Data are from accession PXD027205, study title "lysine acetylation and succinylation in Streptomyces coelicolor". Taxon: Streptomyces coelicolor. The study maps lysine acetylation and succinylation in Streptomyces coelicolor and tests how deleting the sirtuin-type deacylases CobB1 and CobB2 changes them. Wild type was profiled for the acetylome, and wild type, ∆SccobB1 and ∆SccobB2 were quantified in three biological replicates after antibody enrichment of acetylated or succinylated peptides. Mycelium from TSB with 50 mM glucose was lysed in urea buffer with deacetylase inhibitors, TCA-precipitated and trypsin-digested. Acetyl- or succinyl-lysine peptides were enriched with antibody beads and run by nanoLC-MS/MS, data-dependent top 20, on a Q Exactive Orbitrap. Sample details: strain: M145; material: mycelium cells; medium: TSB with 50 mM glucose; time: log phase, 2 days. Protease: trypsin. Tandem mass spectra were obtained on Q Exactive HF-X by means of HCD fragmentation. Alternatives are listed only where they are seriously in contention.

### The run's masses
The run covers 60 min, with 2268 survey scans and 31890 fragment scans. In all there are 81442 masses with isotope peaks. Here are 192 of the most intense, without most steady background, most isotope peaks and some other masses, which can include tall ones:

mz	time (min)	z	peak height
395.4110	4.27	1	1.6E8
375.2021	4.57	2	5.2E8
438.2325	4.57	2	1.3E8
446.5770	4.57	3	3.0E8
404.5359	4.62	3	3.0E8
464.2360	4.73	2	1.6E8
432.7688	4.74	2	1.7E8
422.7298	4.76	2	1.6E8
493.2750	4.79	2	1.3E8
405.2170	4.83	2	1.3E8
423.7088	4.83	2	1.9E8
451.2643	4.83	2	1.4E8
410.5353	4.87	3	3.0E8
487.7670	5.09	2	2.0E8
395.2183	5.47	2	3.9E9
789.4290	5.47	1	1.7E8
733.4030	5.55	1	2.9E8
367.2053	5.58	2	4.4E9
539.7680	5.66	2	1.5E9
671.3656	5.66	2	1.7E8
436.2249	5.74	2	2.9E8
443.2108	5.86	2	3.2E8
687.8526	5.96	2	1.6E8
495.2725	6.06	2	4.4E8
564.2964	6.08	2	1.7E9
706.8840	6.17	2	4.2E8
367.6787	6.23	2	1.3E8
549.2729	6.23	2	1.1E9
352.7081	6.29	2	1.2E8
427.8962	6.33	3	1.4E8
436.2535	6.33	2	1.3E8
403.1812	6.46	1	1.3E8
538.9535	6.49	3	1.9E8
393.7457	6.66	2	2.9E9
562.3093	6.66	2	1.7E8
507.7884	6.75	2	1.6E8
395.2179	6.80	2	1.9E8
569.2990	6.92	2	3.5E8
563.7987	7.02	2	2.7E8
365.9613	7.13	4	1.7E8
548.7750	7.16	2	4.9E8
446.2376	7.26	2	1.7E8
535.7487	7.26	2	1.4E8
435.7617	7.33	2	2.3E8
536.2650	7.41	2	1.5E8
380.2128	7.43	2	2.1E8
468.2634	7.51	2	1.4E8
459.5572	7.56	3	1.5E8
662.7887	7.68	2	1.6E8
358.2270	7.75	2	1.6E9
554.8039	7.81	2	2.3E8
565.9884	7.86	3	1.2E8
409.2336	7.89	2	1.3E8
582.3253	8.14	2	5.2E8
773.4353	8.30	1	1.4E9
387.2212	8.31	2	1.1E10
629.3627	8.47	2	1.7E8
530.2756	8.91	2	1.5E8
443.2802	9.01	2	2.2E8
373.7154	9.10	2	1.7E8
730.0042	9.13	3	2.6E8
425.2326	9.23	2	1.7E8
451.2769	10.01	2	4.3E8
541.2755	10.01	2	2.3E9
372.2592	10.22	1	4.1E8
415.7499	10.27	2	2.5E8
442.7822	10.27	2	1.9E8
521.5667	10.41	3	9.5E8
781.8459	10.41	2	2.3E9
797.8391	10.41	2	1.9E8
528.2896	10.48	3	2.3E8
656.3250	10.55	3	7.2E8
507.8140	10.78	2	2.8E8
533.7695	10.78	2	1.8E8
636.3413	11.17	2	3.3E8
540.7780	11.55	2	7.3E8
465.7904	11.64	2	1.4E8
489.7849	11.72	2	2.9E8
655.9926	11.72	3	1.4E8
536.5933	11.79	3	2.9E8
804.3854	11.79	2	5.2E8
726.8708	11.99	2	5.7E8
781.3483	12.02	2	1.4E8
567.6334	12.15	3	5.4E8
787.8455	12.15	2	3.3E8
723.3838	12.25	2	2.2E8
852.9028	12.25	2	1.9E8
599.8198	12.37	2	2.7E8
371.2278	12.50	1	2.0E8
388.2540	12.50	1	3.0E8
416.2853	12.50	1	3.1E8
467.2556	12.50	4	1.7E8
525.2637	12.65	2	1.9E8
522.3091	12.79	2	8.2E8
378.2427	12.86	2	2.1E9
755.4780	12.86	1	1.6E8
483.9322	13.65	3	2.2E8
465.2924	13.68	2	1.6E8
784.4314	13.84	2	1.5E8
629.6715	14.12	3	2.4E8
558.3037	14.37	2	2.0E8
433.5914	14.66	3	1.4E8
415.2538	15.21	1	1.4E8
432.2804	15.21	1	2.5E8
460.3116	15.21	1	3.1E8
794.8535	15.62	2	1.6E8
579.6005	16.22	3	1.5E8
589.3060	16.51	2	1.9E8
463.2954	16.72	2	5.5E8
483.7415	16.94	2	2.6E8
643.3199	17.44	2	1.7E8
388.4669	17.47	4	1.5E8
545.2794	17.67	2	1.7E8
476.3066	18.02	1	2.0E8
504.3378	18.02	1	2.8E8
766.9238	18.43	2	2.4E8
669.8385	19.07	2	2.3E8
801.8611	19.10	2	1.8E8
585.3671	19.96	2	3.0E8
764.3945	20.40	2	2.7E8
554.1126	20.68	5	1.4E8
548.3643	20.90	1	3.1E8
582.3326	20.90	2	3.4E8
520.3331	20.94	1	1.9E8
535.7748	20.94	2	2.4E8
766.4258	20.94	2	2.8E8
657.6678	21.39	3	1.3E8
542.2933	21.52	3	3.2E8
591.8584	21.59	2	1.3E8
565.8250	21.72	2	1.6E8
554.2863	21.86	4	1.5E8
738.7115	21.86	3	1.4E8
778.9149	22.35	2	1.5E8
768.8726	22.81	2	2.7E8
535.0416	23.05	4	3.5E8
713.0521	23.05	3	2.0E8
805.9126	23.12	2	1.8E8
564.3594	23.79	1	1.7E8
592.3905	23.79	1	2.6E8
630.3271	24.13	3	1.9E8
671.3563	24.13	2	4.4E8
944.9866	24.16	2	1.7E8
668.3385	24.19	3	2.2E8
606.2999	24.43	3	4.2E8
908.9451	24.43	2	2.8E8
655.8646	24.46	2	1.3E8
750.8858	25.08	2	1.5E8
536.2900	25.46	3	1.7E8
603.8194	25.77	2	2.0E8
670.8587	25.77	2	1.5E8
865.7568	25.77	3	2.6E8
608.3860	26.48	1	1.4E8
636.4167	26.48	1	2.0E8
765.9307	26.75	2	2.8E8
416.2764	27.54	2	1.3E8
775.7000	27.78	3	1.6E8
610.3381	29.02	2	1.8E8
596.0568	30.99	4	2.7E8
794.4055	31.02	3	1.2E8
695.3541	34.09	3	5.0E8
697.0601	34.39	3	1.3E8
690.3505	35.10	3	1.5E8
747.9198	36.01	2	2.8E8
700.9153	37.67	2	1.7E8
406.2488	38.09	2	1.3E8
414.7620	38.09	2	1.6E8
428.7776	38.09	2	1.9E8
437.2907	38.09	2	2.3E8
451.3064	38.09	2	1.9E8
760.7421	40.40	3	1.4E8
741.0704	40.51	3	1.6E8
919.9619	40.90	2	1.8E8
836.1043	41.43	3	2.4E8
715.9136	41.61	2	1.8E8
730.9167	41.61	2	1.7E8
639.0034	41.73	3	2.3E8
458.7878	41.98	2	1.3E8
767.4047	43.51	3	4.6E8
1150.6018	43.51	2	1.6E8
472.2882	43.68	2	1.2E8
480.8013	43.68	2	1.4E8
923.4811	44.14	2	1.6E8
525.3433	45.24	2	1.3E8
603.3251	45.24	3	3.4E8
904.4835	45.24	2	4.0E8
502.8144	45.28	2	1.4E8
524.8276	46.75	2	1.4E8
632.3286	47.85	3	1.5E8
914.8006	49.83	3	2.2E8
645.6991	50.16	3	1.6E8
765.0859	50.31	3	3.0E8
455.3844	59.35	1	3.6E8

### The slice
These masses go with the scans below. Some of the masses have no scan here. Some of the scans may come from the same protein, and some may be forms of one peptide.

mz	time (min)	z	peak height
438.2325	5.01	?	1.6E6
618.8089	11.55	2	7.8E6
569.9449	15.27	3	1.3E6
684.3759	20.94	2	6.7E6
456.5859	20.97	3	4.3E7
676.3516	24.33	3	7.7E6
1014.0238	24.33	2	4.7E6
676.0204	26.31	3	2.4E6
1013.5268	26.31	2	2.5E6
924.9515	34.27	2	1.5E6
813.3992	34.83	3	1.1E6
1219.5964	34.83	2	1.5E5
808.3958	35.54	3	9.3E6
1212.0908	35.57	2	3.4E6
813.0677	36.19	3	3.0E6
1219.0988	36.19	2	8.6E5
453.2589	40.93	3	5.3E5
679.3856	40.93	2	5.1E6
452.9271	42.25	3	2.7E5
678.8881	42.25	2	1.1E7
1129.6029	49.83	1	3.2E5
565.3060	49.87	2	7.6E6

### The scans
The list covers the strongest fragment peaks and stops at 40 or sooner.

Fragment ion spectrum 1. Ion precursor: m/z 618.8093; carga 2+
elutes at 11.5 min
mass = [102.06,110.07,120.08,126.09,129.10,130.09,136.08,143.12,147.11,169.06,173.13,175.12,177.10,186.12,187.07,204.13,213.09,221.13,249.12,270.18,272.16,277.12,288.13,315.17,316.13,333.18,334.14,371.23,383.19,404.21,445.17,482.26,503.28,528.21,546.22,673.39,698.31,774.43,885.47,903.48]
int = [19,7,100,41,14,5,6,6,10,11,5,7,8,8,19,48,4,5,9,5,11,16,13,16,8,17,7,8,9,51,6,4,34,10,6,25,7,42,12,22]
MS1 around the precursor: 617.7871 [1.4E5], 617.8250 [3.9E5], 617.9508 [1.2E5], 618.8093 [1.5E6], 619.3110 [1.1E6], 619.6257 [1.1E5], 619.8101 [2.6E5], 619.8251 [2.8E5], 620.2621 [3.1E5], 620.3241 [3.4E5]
Candidate: EGFETK(ac)VAEGK
Confidence in the match: almost certain
Labelled peaks: 147.11 is y1, 204.13 is y2, 333.18 is y3, 404.21 is y4, 503.28 is y5, 673.39 is y6, 774.43 is y7, 903.48 is y8, 187.07 is b2, 334.14 is b3, 129.10 is y1-18, 130.09 is y1-17, 186.12 is y2-18, 315.17 is y3-18, 885.47 is y8-18, 169.06 is b2-18, 316.13 is b3-18, 445.17 is b4-18, 546.22 is b5-18, 102.06 is a1, 249.12 is internal FE-28, 270.18 is internal K(ac)V, 272.16 is internal TK(ac), 277.12 is internal FE, 371.23 is internal TK(ac)V, 120.08 is imm(F), 126.09 is imm(K(ac)-17), 143.12 is imm(K(ac))

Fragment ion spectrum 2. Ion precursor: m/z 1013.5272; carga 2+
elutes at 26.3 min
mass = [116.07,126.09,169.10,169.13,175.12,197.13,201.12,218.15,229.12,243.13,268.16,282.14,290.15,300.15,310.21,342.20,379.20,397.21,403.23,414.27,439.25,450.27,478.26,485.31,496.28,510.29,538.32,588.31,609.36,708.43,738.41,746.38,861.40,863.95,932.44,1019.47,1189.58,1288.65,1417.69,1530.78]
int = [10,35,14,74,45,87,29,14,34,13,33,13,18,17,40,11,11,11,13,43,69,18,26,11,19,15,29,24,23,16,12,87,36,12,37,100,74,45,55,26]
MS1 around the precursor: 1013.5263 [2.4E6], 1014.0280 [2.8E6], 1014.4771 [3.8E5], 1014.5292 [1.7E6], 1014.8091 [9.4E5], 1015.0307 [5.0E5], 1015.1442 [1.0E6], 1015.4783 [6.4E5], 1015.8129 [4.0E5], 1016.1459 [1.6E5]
Candidate: EVAPVIEVK(ac)SADGTGQIDR
Confidence in the match: almost certain
Labelled peaks: 175.12 is y1, 290.15 is y2, 403.23 is y3, 588.31 is y5, 746.38 is y7, 861.40 is y8, 932.44 is y9, 1019.47 is y10, 1189.58 is y11, 1288.65 is y12, 1417.69 is y13, 1530.78 is y14, 863.95 is y16^2, 229.12 is b2, 300.15 is b3, 397.21 is b4, 496.28 is b5, 609.36 is b6, 738.41 is b7, 282.14 is b3-18, 379.20 is b4-18, 478.26 is b5-18, 201.12 is a2, 169.10 is internal AP, 169.13 is internal PV-28, 197.13 is internal PV, 243.13 is internal IE, 268.16 is internal VAP, 310.21 is internal PVI, 342.20 is internal VIE, 439.25 is internal PVIE, 538.32 is internal PVIEV, 708.43 is internal PVIEVK(ac), 126.09 is imm(K(ac)-17)

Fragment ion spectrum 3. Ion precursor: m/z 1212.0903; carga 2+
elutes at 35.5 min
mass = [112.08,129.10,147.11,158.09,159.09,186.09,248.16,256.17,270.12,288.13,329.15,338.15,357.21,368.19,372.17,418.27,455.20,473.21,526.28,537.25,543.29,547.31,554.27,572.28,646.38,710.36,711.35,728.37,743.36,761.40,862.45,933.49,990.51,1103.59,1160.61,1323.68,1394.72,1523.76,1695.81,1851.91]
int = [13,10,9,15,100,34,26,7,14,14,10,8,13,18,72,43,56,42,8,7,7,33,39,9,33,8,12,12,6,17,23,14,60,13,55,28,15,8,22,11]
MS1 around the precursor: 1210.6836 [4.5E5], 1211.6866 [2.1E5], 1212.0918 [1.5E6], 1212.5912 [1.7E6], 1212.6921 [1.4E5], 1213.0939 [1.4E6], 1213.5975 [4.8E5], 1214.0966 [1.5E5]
Candidate: NAWTVK(fo)GDEAYGLGATDVEGLTK
Confidence in the match: highly likely
Labelled peaks: 147.11 is y1, 248.16 is y2, 418.27 is y4, 547.31 is y5, 646.38 is y6, 761.40 is y7, 862.45 is y8, 933.49 is y9, 990.51 is y10, 1103.59 is y11, 1160.61 is y12, 1323.68 is y13, 1394.72 is y14, 1523.76 is y15, 1695.81 is y17, 1851.91 is y18, 186.09 is b2, 372.17 is b3, 473.21 is b4, 572.28 is b5, 728.37 is b6, 129.10 is y1-18, 543.29 is y11-18^2, 455.20 is b4-18, 554.27 is b5-18, 710.36 is b6-18, 711.35 is b6-17, 158.09 is a2, 256.17 is internal VK(fo), 270.12 is internal WT-18, 288.13 is internal WT, 329.15 is internal K(fo)GD, 357.21 is internal TVK(fo), 159.09 is imm(W)

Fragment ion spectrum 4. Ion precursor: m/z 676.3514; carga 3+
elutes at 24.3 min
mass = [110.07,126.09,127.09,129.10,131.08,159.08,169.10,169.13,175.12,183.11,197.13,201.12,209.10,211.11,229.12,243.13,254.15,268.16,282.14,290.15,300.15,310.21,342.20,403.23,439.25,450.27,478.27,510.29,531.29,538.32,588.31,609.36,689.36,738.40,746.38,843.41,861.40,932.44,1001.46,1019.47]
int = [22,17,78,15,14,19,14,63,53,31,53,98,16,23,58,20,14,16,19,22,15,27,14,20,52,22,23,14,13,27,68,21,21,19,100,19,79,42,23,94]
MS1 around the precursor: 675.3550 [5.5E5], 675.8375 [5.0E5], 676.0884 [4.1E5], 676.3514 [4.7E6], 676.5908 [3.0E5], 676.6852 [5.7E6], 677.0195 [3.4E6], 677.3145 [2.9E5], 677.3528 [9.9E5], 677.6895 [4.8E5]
Candidate: EVAPVIEVK(ac)SADGTGQIDR selected as M+1
Confidence in the match: almost certain
Labelled peaks: 175.12 is y1, 290.15 is y2, 403.23 is y3, 531.29 is y4, 588.31 is y5, 689.36 is y6, 746.38 is y7, 861.40 is y8, 932.44 is y9, 1019.47 is y10, 229.12 is b2, 300.15 is b3, 609.36 is b6, 738.40 is b7, 1001.46 is y10-18, 211.11 is b2-18, 282.14 is b3-18, 478.27 is b5-18, 201.12 is a2, 131.08 is internal SA-28, 159.08 is internal SA, 169.10 is internal AP, 169.13 is internal PV-28, 197.13 is internal PV, 243.13 is internal IE, 268.16 is internal VAP, 310.21 is internal PVI, 342.20 is internal VIE, 439.25 is internal PVIE, 538.32 is internal PVIEV, 126.09 is imm(K(ac)-17)

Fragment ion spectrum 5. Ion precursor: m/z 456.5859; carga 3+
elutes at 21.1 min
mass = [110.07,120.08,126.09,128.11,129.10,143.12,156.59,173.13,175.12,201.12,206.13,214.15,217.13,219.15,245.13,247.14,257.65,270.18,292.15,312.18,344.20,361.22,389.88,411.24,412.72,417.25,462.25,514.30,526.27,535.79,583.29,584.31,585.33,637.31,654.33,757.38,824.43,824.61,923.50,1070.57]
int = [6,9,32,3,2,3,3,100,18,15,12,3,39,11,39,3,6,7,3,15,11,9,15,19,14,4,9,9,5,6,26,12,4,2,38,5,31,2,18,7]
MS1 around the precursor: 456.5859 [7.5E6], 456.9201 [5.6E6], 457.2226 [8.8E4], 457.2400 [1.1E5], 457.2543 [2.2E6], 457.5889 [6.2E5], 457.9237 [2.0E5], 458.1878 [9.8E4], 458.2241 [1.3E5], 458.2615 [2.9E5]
Candidate: SLPFVK(ac)AGDVHR
Confidence in the match: almost certain
Labelled peaks: 175.12 is y1, 312.18 is y2, 156.59 is y2^2, 411.24 is y3, 206.13 is y3^2, 526.27 is y4, 583.29 is y5, 292.15 is y5^2, 654.33 is y6, 824.43 is y7, 412.72 is y7^2, 923.50 is y8, 462.25 is y8^2, 1070.57 is y9, 535.79 is y9^2, 389.88 is y10^3, 201.12 is b2, 637.31 is y6-17, 173.13 is a2, 270.18 is a3, 217.13 is internal PF-28, 219.15 is internal FV-28, 245.13 is internal PF, 247.14 is internal FV, 344.20 is internal PFV, 417.25 is internal FVK(ac), 514.30 is internal PFVK(ac), 110.07 is imm(H), 120.08 is imm(F), 126.09 is imm(K(ac)-17), 143.12 is imm(K(ac))

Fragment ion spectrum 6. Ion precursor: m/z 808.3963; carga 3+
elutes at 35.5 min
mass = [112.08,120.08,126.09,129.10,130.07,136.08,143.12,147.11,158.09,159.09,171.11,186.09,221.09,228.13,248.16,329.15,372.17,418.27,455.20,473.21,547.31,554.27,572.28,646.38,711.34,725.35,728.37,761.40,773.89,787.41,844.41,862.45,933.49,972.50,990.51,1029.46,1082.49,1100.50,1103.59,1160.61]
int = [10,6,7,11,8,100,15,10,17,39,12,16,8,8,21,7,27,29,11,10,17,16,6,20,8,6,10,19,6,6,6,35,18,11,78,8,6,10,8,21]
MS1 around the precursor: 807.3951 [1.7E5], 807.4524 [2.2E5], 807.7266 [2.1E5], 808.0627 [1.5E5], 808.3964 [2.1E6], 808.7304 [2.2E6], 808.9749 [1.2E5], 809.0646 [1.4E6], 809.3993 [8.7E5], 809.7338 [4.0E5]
Same neutral mass as scan 3, at another charge and at about the same time. The peaks in common include that scan's y5, y6, y7, y8, y9, y10, y11 and y12.
Candidate: NAWTVK(fo)GDEAYGLGATDVEGLTK
Confidence in the match: highly likely
Labelled peaks: 147.11 is y1, 248.16 is y2, 418.27 is y4, 547.31 is y5, 646.38 is y6, 761.40 is y7, 862.45 is y8, 933.49 is y9, 990.51 is y10, 1103.59 is y11, 1160.61 is y12, 186.09 is b2, 372.17 is b3, 473.21 is b4, 572.28 is b5, 728.37 is b6, 1029.46 is b9, 1100.50 is b10, 129.10 is y1-18, 972.50 is y10-18, 455.20 is b4-18, 554.27 is b5-18, 711.34 is b6-17, 1082.49 is b10-18, 158.09 is a2, 143.12 is internal GL-28, 171.11 is internal GL, 221.09 is internal YG, 228.13 is internal GLG, 329.15 is internal K(fo)GD, 136.08 is imm(Y), 159.09 is imm(W)

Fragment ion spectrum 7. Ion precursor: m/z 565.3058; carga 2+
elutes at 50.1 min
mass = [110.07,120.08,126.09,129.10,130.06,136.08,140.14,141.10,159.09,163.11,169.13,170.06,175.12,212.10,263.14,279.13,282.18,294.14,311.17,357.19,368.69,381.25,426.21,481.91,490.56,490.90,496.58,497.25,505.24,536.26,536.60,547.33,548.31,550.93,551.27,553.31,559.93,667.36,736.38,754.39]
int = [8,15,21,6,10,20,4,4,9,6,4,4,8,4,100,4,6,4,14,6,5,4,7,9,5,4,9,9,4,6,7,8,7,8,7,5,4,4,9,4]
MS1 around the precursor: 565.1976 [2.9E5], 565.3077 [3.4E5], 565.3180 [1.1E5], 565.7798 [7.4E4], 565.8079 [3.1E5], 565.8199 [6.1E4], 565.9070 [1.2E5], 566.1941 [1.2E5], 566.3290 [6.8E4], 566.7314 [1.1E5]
Candidate: NPVWK(ac)SLPF
Confidence in the match: almost certain
Labelled peaks: 263.14 is y2, 212.10 is b2, 311.17 is b3, 497.25 is b4, 667.36 is b5, 754.39 is b6, 294.14 is b3-17, 736.38 is b6-18, 368.69 is b6-18^2, 357.19 is internal WK(ac), 553.31 is internal PVWK(ac), 120.08 is imm(F), 126.09 is imm(K(ac)-17), 159.09 is imm(W)

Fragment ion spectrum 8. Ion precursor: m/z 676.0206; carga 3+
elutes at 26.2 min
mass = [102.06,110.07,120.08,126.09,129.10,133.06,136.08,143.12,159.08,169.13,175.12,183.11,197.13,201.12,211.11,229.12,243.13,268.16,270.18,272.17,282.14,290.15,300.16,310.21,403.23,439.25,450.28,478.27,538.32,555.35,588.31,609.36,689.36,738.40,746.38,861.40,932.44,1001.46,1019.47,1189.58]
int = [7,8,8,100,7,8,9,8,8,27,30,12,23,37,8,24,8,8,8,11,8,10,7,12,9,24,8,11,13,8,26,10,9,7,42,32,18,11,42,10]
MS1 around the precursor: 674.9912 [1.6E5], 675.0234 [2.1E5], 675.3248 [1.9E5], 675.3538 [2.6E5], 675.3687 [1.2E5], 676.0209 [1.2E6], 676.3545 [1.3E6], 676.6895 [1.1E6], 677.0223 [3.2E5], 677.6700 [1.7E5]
Same neutral mass as scan 2, in a different charge state and at about the same time. Recurring here: scan 2's y2, y3, y5, y7, y8, y9, y10 and y11.
Candidate: EVAPVIEVK(ac)SADGTGQIDR
Confidence in the match: almost certain
Labelled peaks: 175.12 is y1, 290.15 is y2, 403.23 is y3, 588.31 is y5, 689.36 is y6, 746.38 is y7, 861.40 is y8, 932.44 is y9, 1019.47 is y10, 1189.58 is y11, 229.12 is b2, 300.16 is b3, 609.36 is b6, 738.40 is b7, 1001.46 is y10-18, 211.11 is b2-18, 282.14 is b3-18, 478.27 is b5-18, 102.06 is a1, 201.12 is a2, 159.08 is internal SA, 169.13 is internal PV-28, 197.13 is internal PV, 243.13 is internal IE, 268.16 is internal VAP, 270.18 is internal VK(ac), 310.21 is internal PVI, 439.25 is internal PVIE, 538.32 is internal PVIEV, 126.09 is imm(K(ac)-17), 143.12 is imm(K(ac))

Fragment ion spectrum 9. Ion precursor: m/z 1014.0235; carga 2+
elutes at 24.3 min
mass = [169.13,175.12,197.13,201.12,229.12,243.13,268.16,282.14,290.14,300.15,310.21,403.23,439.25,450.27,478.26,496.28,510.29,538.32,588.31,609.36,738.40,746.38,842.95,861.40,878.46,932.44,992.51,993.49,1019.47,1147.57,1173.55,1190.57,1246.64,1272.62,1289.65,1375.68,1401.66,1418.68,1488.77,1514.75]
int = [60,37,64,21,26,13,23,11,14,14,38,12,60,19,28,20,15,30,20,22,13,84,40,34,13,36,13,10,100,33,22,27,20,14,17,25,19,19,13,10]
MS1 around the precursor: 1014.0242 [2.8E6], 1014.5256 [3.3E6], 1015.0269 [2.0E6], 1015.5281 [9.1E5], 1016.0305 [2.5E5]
Against scan 8, the neutral mass is about 0.99 Da heavier. Recurring here: scan 8's y1, y2, y3, y5, y7, y8, y9 and y10. Moved by the same mass: scan 8's y11 to 1190.57.
Candidate: EVAPVIEVK(carb)SADGTGQIDR
Confidence in the match: highly likely
Labelled peaks: 175.12 is y1, 290.14 is y2, 403.23 is y3, 588.31 is y5, 746.38 is y7, 861.40 is y8, 932.44 is y9, 1019.47 is y10, 1190.57 is y11, 1289.65 is y12, 1418.68 is y13, 229.12 is b2, 300.15 is b3, 496.28 is b5, 609.36 is b6, 738.40 is b7, 1173.55 is y11-17, 1272.62 is y12-17, 1401.66 is y13-17, 1514.75 is y14-17, 282.14 is b3-18, 478.26 is b5-18, 201.12 is a2, 169.13 is internal PV-28, 197.13 is internal PV, 243.13 is internal IE, 268.16 is internal VAP, 310.21 is internal PVI, 439.25 is internal PVIE, 538.32 is internal PVIEV

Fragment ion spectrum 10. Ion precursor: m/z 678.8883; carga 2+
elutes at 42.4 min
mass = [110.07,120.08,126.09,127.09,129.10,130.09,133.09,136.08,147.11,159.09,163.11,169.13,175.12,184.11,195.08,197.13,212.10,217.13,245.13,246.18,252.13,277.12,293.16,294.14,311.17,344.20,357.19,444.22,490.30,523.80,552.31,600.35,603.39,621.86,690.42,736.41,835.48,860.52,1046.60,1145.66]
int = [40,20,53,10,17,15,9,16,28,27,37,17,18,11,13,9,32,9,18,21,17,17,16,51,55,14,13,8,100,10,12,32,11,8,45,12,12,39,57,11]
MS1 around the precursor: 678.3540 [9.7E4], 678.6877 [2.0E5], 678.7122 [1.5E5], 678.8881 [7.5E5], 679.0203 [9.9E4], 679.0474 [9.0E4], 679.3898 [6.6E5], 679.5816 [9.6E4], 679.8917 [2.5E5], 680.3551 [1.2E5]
Against scan 7, this peptide measures about 227.16 Da heavier. Recurring here: scan 7's b2 and b3. Moved by the same mass: that scan's y2 to 490.30 (y4 here).
Candidate: NPVWK(ac)SLPFVK
Confidence in the match: almost certain
Labelled peaks: 147.11 is y1, 246.18 is y2, 490.30 is y4, 603.39 is y5, 690.42 is y6, 860.52 is y7, 1046.60 is y8, 523.80 is y8^2, 1145.66 is y9, 621.86 is y10^2, 212.10 is b2, 311.17 is b3, 129.10 is y1-18, 130.09 is y1-17, 195.08 is b2-17, 293.16 is b3-18, 294.14 is b3-17, 184.11 is a2, 169.13 is internal PV-28, 197.13 is internal PV, 217.13 is internal PF-28, 245.13 is internal PF, 344.20 is internal PFV, 357.19 is internal WK(ac), 444.22 is internal WK(ac)S, 120.08 is imm(F), 126.09 is imm(K(ac)-17), 159.09 is imm(W)

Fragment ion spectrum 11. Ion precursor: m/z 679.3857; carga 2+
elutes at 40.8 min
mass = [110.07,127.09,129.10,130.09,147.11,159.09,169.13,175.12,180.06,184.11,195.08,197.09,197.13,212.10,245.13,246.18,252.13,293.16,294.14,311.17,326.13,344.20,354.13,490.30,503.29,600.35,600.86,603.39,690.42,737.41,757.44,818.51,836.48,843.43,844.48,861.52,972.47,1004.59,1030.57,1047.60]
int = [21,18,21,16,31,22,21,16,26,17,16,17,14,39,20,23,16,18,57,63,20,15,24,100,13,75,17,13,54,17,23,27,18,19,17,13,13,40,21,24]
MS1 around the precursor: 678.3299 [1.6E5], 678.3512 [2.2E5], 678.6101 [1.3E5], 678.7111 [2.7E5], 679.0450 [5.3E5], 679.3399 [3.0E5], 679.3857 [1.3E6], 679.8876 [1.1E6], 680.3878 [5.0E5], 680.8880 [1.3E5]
Relative to scan 10, the neutral mass is about 0.99 Da heavier. Shared peaks include scan 10's b2, b3, y1, y2, y4, y5 and y6. Moved by the same mass: scan 10's y7 to 861.52, y8 to 1047.60.
Candidate: NPVWK(carb)SLPFVK
Confidence in the match: highly likely
Labelled peaks: 147.11 is y1, 246.18 is y2, 490.30 is y4, 603.39 is y5, 690.42 is y6, 861.52 is y7, 1047.60 is y8, 212.10 is b2, 311.17 is b3, 129.10 is y1-18, 130.09 is y1-17, 1030.57 is y8-17, 195.08 is b2-17, 293.16 is b3-18, 294.14 is b3-17, 184.11 is a2, 169.13 is internal PV-28, 197.13 is internal PV, 245.13 is internal PF, 344.20 is internal PFV, 159.09 is imm(W)

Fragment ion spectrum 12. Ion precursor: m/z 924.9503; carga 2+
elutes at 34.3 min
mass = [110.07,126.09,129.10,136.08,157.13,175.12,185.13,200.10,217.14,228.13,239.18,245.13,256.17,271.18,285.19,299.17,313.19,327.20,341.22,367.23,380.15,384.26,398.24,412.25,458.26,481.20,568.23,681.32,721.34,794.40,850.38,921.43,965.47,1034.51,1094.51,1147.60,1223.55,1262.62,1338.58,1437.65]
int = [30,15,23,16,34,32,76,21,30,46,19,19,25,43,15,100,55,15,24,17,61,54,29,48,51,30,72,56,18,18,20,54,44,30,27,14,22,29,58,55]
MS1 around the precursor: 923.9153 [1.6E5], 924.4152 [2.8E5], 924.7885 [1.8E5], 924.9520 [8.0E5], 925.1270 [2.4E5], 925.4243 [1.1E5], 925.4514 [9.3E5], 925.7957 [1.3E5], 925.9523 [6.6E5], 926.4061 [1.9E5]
Candidate: MLENVDLIAEATGTTDR
Confidence in the match: highly likely
Labelled peaks: 175.12 is y1, 721.34 is y7, 850.38 is y8, 921.43 is y9, 1034.51 is y10, 1147.60 is y11, 1262.62 is y12, 245.13 is b2, 217.14 is a2

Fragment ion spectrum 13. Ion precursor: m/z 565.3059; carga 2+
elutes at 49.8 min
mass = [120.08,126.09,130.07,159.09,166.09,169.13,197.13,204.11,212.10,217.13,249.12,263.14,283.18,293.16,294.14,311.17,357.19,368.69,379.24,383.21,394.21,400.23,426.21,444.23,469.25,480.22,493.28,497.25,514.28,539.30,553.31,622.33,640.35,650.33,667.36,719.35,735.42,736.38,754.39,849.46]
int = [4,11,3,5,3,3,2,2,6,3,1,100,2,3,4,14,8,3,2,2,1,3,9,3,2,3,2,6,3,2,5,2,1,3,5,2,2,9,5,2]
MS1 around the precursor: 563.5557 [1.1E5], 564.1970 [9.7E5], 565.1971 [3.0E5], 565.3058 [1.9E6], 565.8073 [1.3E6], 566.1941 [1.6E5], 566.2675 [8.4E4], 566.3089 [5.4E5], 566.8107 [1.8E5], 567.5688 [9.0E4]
Same precursor as scan 7 and at about the same time. The peaks in common include scan 7's b2, b3, b4, b5, b6 and y2.
Candidate: NPVWK(ac)SLPF
Confidence in the match: almost certain
Labelled peaks: 166.09 is y1, 263.14 is y2, 212.10 is b2, 311.17 is b3, 497.25 is b4, 667.36 is b5, 754.39 is b6, 293.16 is b3-18, 294.14 is b3-17, 480.22 is b4-17, 650.33 is b5-17, 736.38 is b6-18, 368.69 is b6-18^2, 849.46 is b7-18, 283.18 is a3, 469.25 is a4, 169.13 is internal PV-28, 197.13 is internal PV, 357.19 is internal WK(ac), 383.21 is internal PVW, 426.21 is internal WK(ac)S-18, 444.23 is internal WK(ac)S, 553.31 is internal PVWK(ac), 120.08 is imm(F), 126.09 is imm(K(ac)-17), 159.09 is imm(W)

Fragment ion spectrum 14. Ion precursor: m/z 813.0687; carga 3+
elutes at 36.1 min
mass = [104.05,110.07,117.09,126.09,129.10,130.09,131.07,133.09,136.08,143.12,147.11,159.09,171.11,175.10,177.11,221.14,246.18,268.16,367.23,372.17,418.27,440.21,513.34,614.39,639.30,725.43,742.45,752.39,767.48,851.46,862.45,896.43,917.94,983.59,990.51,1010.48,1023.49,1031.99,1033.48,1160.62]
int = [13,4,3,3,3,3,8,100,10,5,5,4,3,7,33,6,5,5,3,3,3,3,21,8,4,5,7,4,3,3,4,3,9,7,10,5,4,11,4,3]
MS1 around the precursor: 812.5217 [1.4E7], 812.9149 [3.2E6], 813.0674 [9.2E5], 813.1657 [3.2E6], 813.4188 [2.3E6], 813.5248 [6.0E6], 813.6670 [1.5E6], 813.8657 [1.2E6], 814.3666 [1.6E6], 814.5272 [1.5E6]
Against scan 6, this peptide measures about 14.02 Da heavier. Recurring here: scan 6's b3, y1, y4, y8, y10 and y12.
Candidate: NAWTVK(ac)GDEAYGLGATDVEGLTK
Confidence in the match: highly likely
Labelled peaks: 147.11 is y1, 418.27 is y4, 862.45 is y8, 990.51 is y10, 1160.62 is y12, 372.17 is b3, 639.30 is b11^2, 129.10 is y1-18, 130.09 is y1-17, 896.43 is b8-18, 126.09 is imm(K(ac)-17), 136.08 is imm(Y), 143.12 is imm(K(ac)), 159.09 is imm(W)

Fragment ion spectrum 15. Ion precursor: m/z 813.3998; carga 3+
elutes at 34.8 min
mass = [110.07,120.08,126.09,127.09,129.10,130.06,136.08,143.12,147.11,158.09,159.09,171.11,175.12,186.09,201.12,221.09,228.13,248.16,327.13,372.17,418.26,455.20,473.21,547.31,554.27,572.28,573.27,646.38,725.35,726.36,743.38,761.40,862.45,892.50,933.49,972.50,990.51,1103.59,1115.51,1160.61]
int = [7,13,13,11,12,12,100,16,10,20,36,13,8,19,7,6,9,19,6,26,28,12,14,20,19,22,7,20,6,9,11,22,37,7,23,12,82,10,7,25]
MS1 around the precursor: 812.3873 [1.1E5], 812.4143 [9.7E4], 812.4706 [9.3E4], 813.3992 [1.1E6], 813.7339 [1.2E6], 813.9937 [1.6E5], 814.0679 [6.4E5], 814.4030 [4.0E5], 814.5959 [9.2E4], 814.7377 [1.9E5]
Against scan 14, the neutral mass is about 0.99 Da heavier. Shared peaks include scan 14's b3, y1, y4, y8, y10 and y12.
Candidate: NAWTVK(carb)GDEAYGLGATDVEGLTK
Confidence in the match: highly likely
Labelled peaks: 147.11 is y1, 248.16 is y2, 418.26 is y4, 547.31 is y5, 646.38 is y6, 761.40 is y7, 862.45 is y8, 933.49 is y9, 990.51 is y10, 1103.59 is y11, 1160.61 is y12, 186.09 is b2, 372.17 is b3, 473.21 is b4, 572.28 is b5, 743.38 is b6, 1115.51 is b10, 129.10 is y1-18, 201.12 is y4-17^2, 972.50 is y10-18, 455.20 is b4-18, 554.27 is b5-18, 726.36 is b6-17, 158.09 is a2, 143.12 is internal GL-28, 171.11 is internal GL, 221.09 is internal YG, 228.13 is internal GLG, 136.08 is imm(Y), 159.09 is imm(W)

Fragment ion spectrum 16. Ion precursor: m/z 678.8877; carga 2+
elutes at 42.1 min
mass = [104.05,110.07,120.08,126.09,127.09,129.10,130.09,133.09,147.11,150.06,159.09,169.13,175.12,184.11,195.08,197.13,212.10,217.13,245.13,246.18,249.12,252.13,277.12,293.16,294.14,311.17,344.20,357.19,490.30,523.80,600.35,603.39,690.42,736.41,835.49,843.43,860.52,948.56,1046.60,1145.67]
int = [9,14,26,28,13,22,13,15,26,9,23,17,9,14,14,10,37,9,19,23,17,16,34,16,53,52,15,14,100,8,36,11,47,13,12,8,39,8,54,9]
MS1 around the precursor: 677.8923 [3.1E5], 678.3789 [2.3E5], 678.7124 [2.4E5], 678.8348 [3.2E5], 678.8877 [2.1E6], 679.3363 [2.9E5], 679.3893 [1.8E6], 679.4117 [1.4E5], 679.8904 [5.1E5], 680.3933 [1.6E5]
The same precursor as scan 10 and at about the same time. Recurring here: scan 10's y2, y4, y5, y6, y7, y8, y8^2 and y9.
Candidate: NPVWK(ac)SLPFVK
Confidence in the match: almost certain
Labelled peaks: 147.11 is y1, 246.18 is y2, 490.30 is y4, 603.39 is y5, 690.42 is y6, 860.52 is y7, 1046.60 is y8, 523.80 is y8^2, 1145.67 is y9, 212.10 is b2, 311.17 is b3, 129.10 is y1-18, 130.09 is y1-17, 195.08 is b2-17, 293.16 is b3-18, 294.14 is b3-17, 184.11 is a2, 169.13 is internal PV-28, 197.13 is internal PV, 217.13 is internal PF-28, 245.13 is internal PF, 344.20 is internal PFV, 357.19 is internal WK(ac), 120.08 is imm(F), 126.09 is imm(K(ac)-17), 159.09 is imm(W)

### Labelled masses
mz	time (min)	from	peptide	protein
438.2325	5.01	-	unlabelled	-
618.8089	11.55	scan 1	EGFETK(ac)VAEGK	Possible binding-protein-dependent transport lipoprotein (Q9L178)
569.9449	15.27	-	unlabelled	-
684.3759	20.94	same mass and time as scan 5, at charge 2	SLPFVK(ac)AGDVHR	Possible binding-protein-dependent transport lipoprotein (Q9L178)
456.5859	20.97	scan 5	SLPFVK(ac)AGDVHR	Possible binding-protein-dependent transport lipoprotein (Q9L178)
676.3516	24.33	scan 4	EVAPVIEVK(ac)SADGTGQIDR selected as M+1	Possible binding-protein-dependent transport lipoprotein (Q9L178)
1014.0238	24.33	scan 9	EVAPVIEVK(carb)SADGTGQIDR	Possible binding-protein-dependent transport lipoprotein (Q9L178)
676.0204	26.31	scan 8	EVAPVIEVK(ac)SADGTGQIDR	Possible binding-protein-dependent transport lipoprotein (Q9L178)
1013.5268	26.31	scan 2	EVAPVIEVK(ac)SADGTGQIDR	Possible binding-protein-dependent transport lipoprotein (Q9L178)
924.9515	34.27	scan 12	MLENVDLIAEATGTTDR	Possible binding-protein-dependent transport lipoprotein (Q9L178)
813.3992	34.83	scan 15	NAWTVK(carb)GDEAYGLGATDVEGLTK	Possible binding-protein-dependent transport lipoprotein (Q9L178)
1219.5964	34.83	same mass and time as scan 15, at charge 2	NAWTVK(carb)GDEAYGLGATDVEGLTK	Possible binding-protein-dependent transport lipoprotein (Q9L178)
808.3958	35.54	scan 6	NAWTVK(fo)GDEAYGLGATDVEGLTK	Possible binding-protein-dependent transport lipoprotein (Q9L178)
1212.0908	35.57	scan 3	NAWTVK(fo)GDEAYGLGATDVEGLTK	Possible binding-protein-dependent transport lipoprotein (Q9L178)
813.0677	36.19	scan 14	NAWTVK(ac)GDEAYGLGATDVEGLTK	Possible binding-protein-dependent transport lipoprotein (Q9L178)
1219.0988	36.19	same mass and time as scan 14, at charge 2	NAWTVK(ac)GDEAYGLGATDVEGLTK	Possible binding-protein-dependent transport lipoprotein (Q9L178)
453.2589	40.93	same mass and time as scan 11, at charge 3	NPVWK(carb)SLPFVK	Possible binding-protein-dependent transport lipoprotein (Q9L178)
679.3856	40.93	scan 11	NPVWK(carb)SLPFVK	Possible binding-protein-dependent transport lipoprotein (Q9L178)
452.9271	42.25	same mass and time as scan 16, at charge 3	NPVWK(ac)SLPFVK	Possible binding-protein-dependent transport lipoprotein (Q9L178)
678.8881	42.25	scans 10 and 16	NPVWK(ac)SLPFVK	Possible binding-protein-dependent transport lipoprotein (Q9L178)
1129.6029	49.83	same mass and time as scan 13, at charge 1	NPVWK(ac)SLPF	Possible binding-protein-dependent transport lipoprotein (Q9L178)
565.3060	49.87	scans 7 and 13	NPVWK(ac)SLPF	Possible binding-protein-dependent transport lipoprotein (Q9L178)

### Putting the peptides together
- Scans 1, 2, 3, 4, 5, 6, 7, 8, 9, 10, 11, 12, 13, 14, 15 and 16: 7 peptides of Possible binding-protein-dependent transport lipoprotein (SCO7399, Q9L178). These scans cover residues 136-171, 177-187, 234-256 and 284-300 of its 327 residues.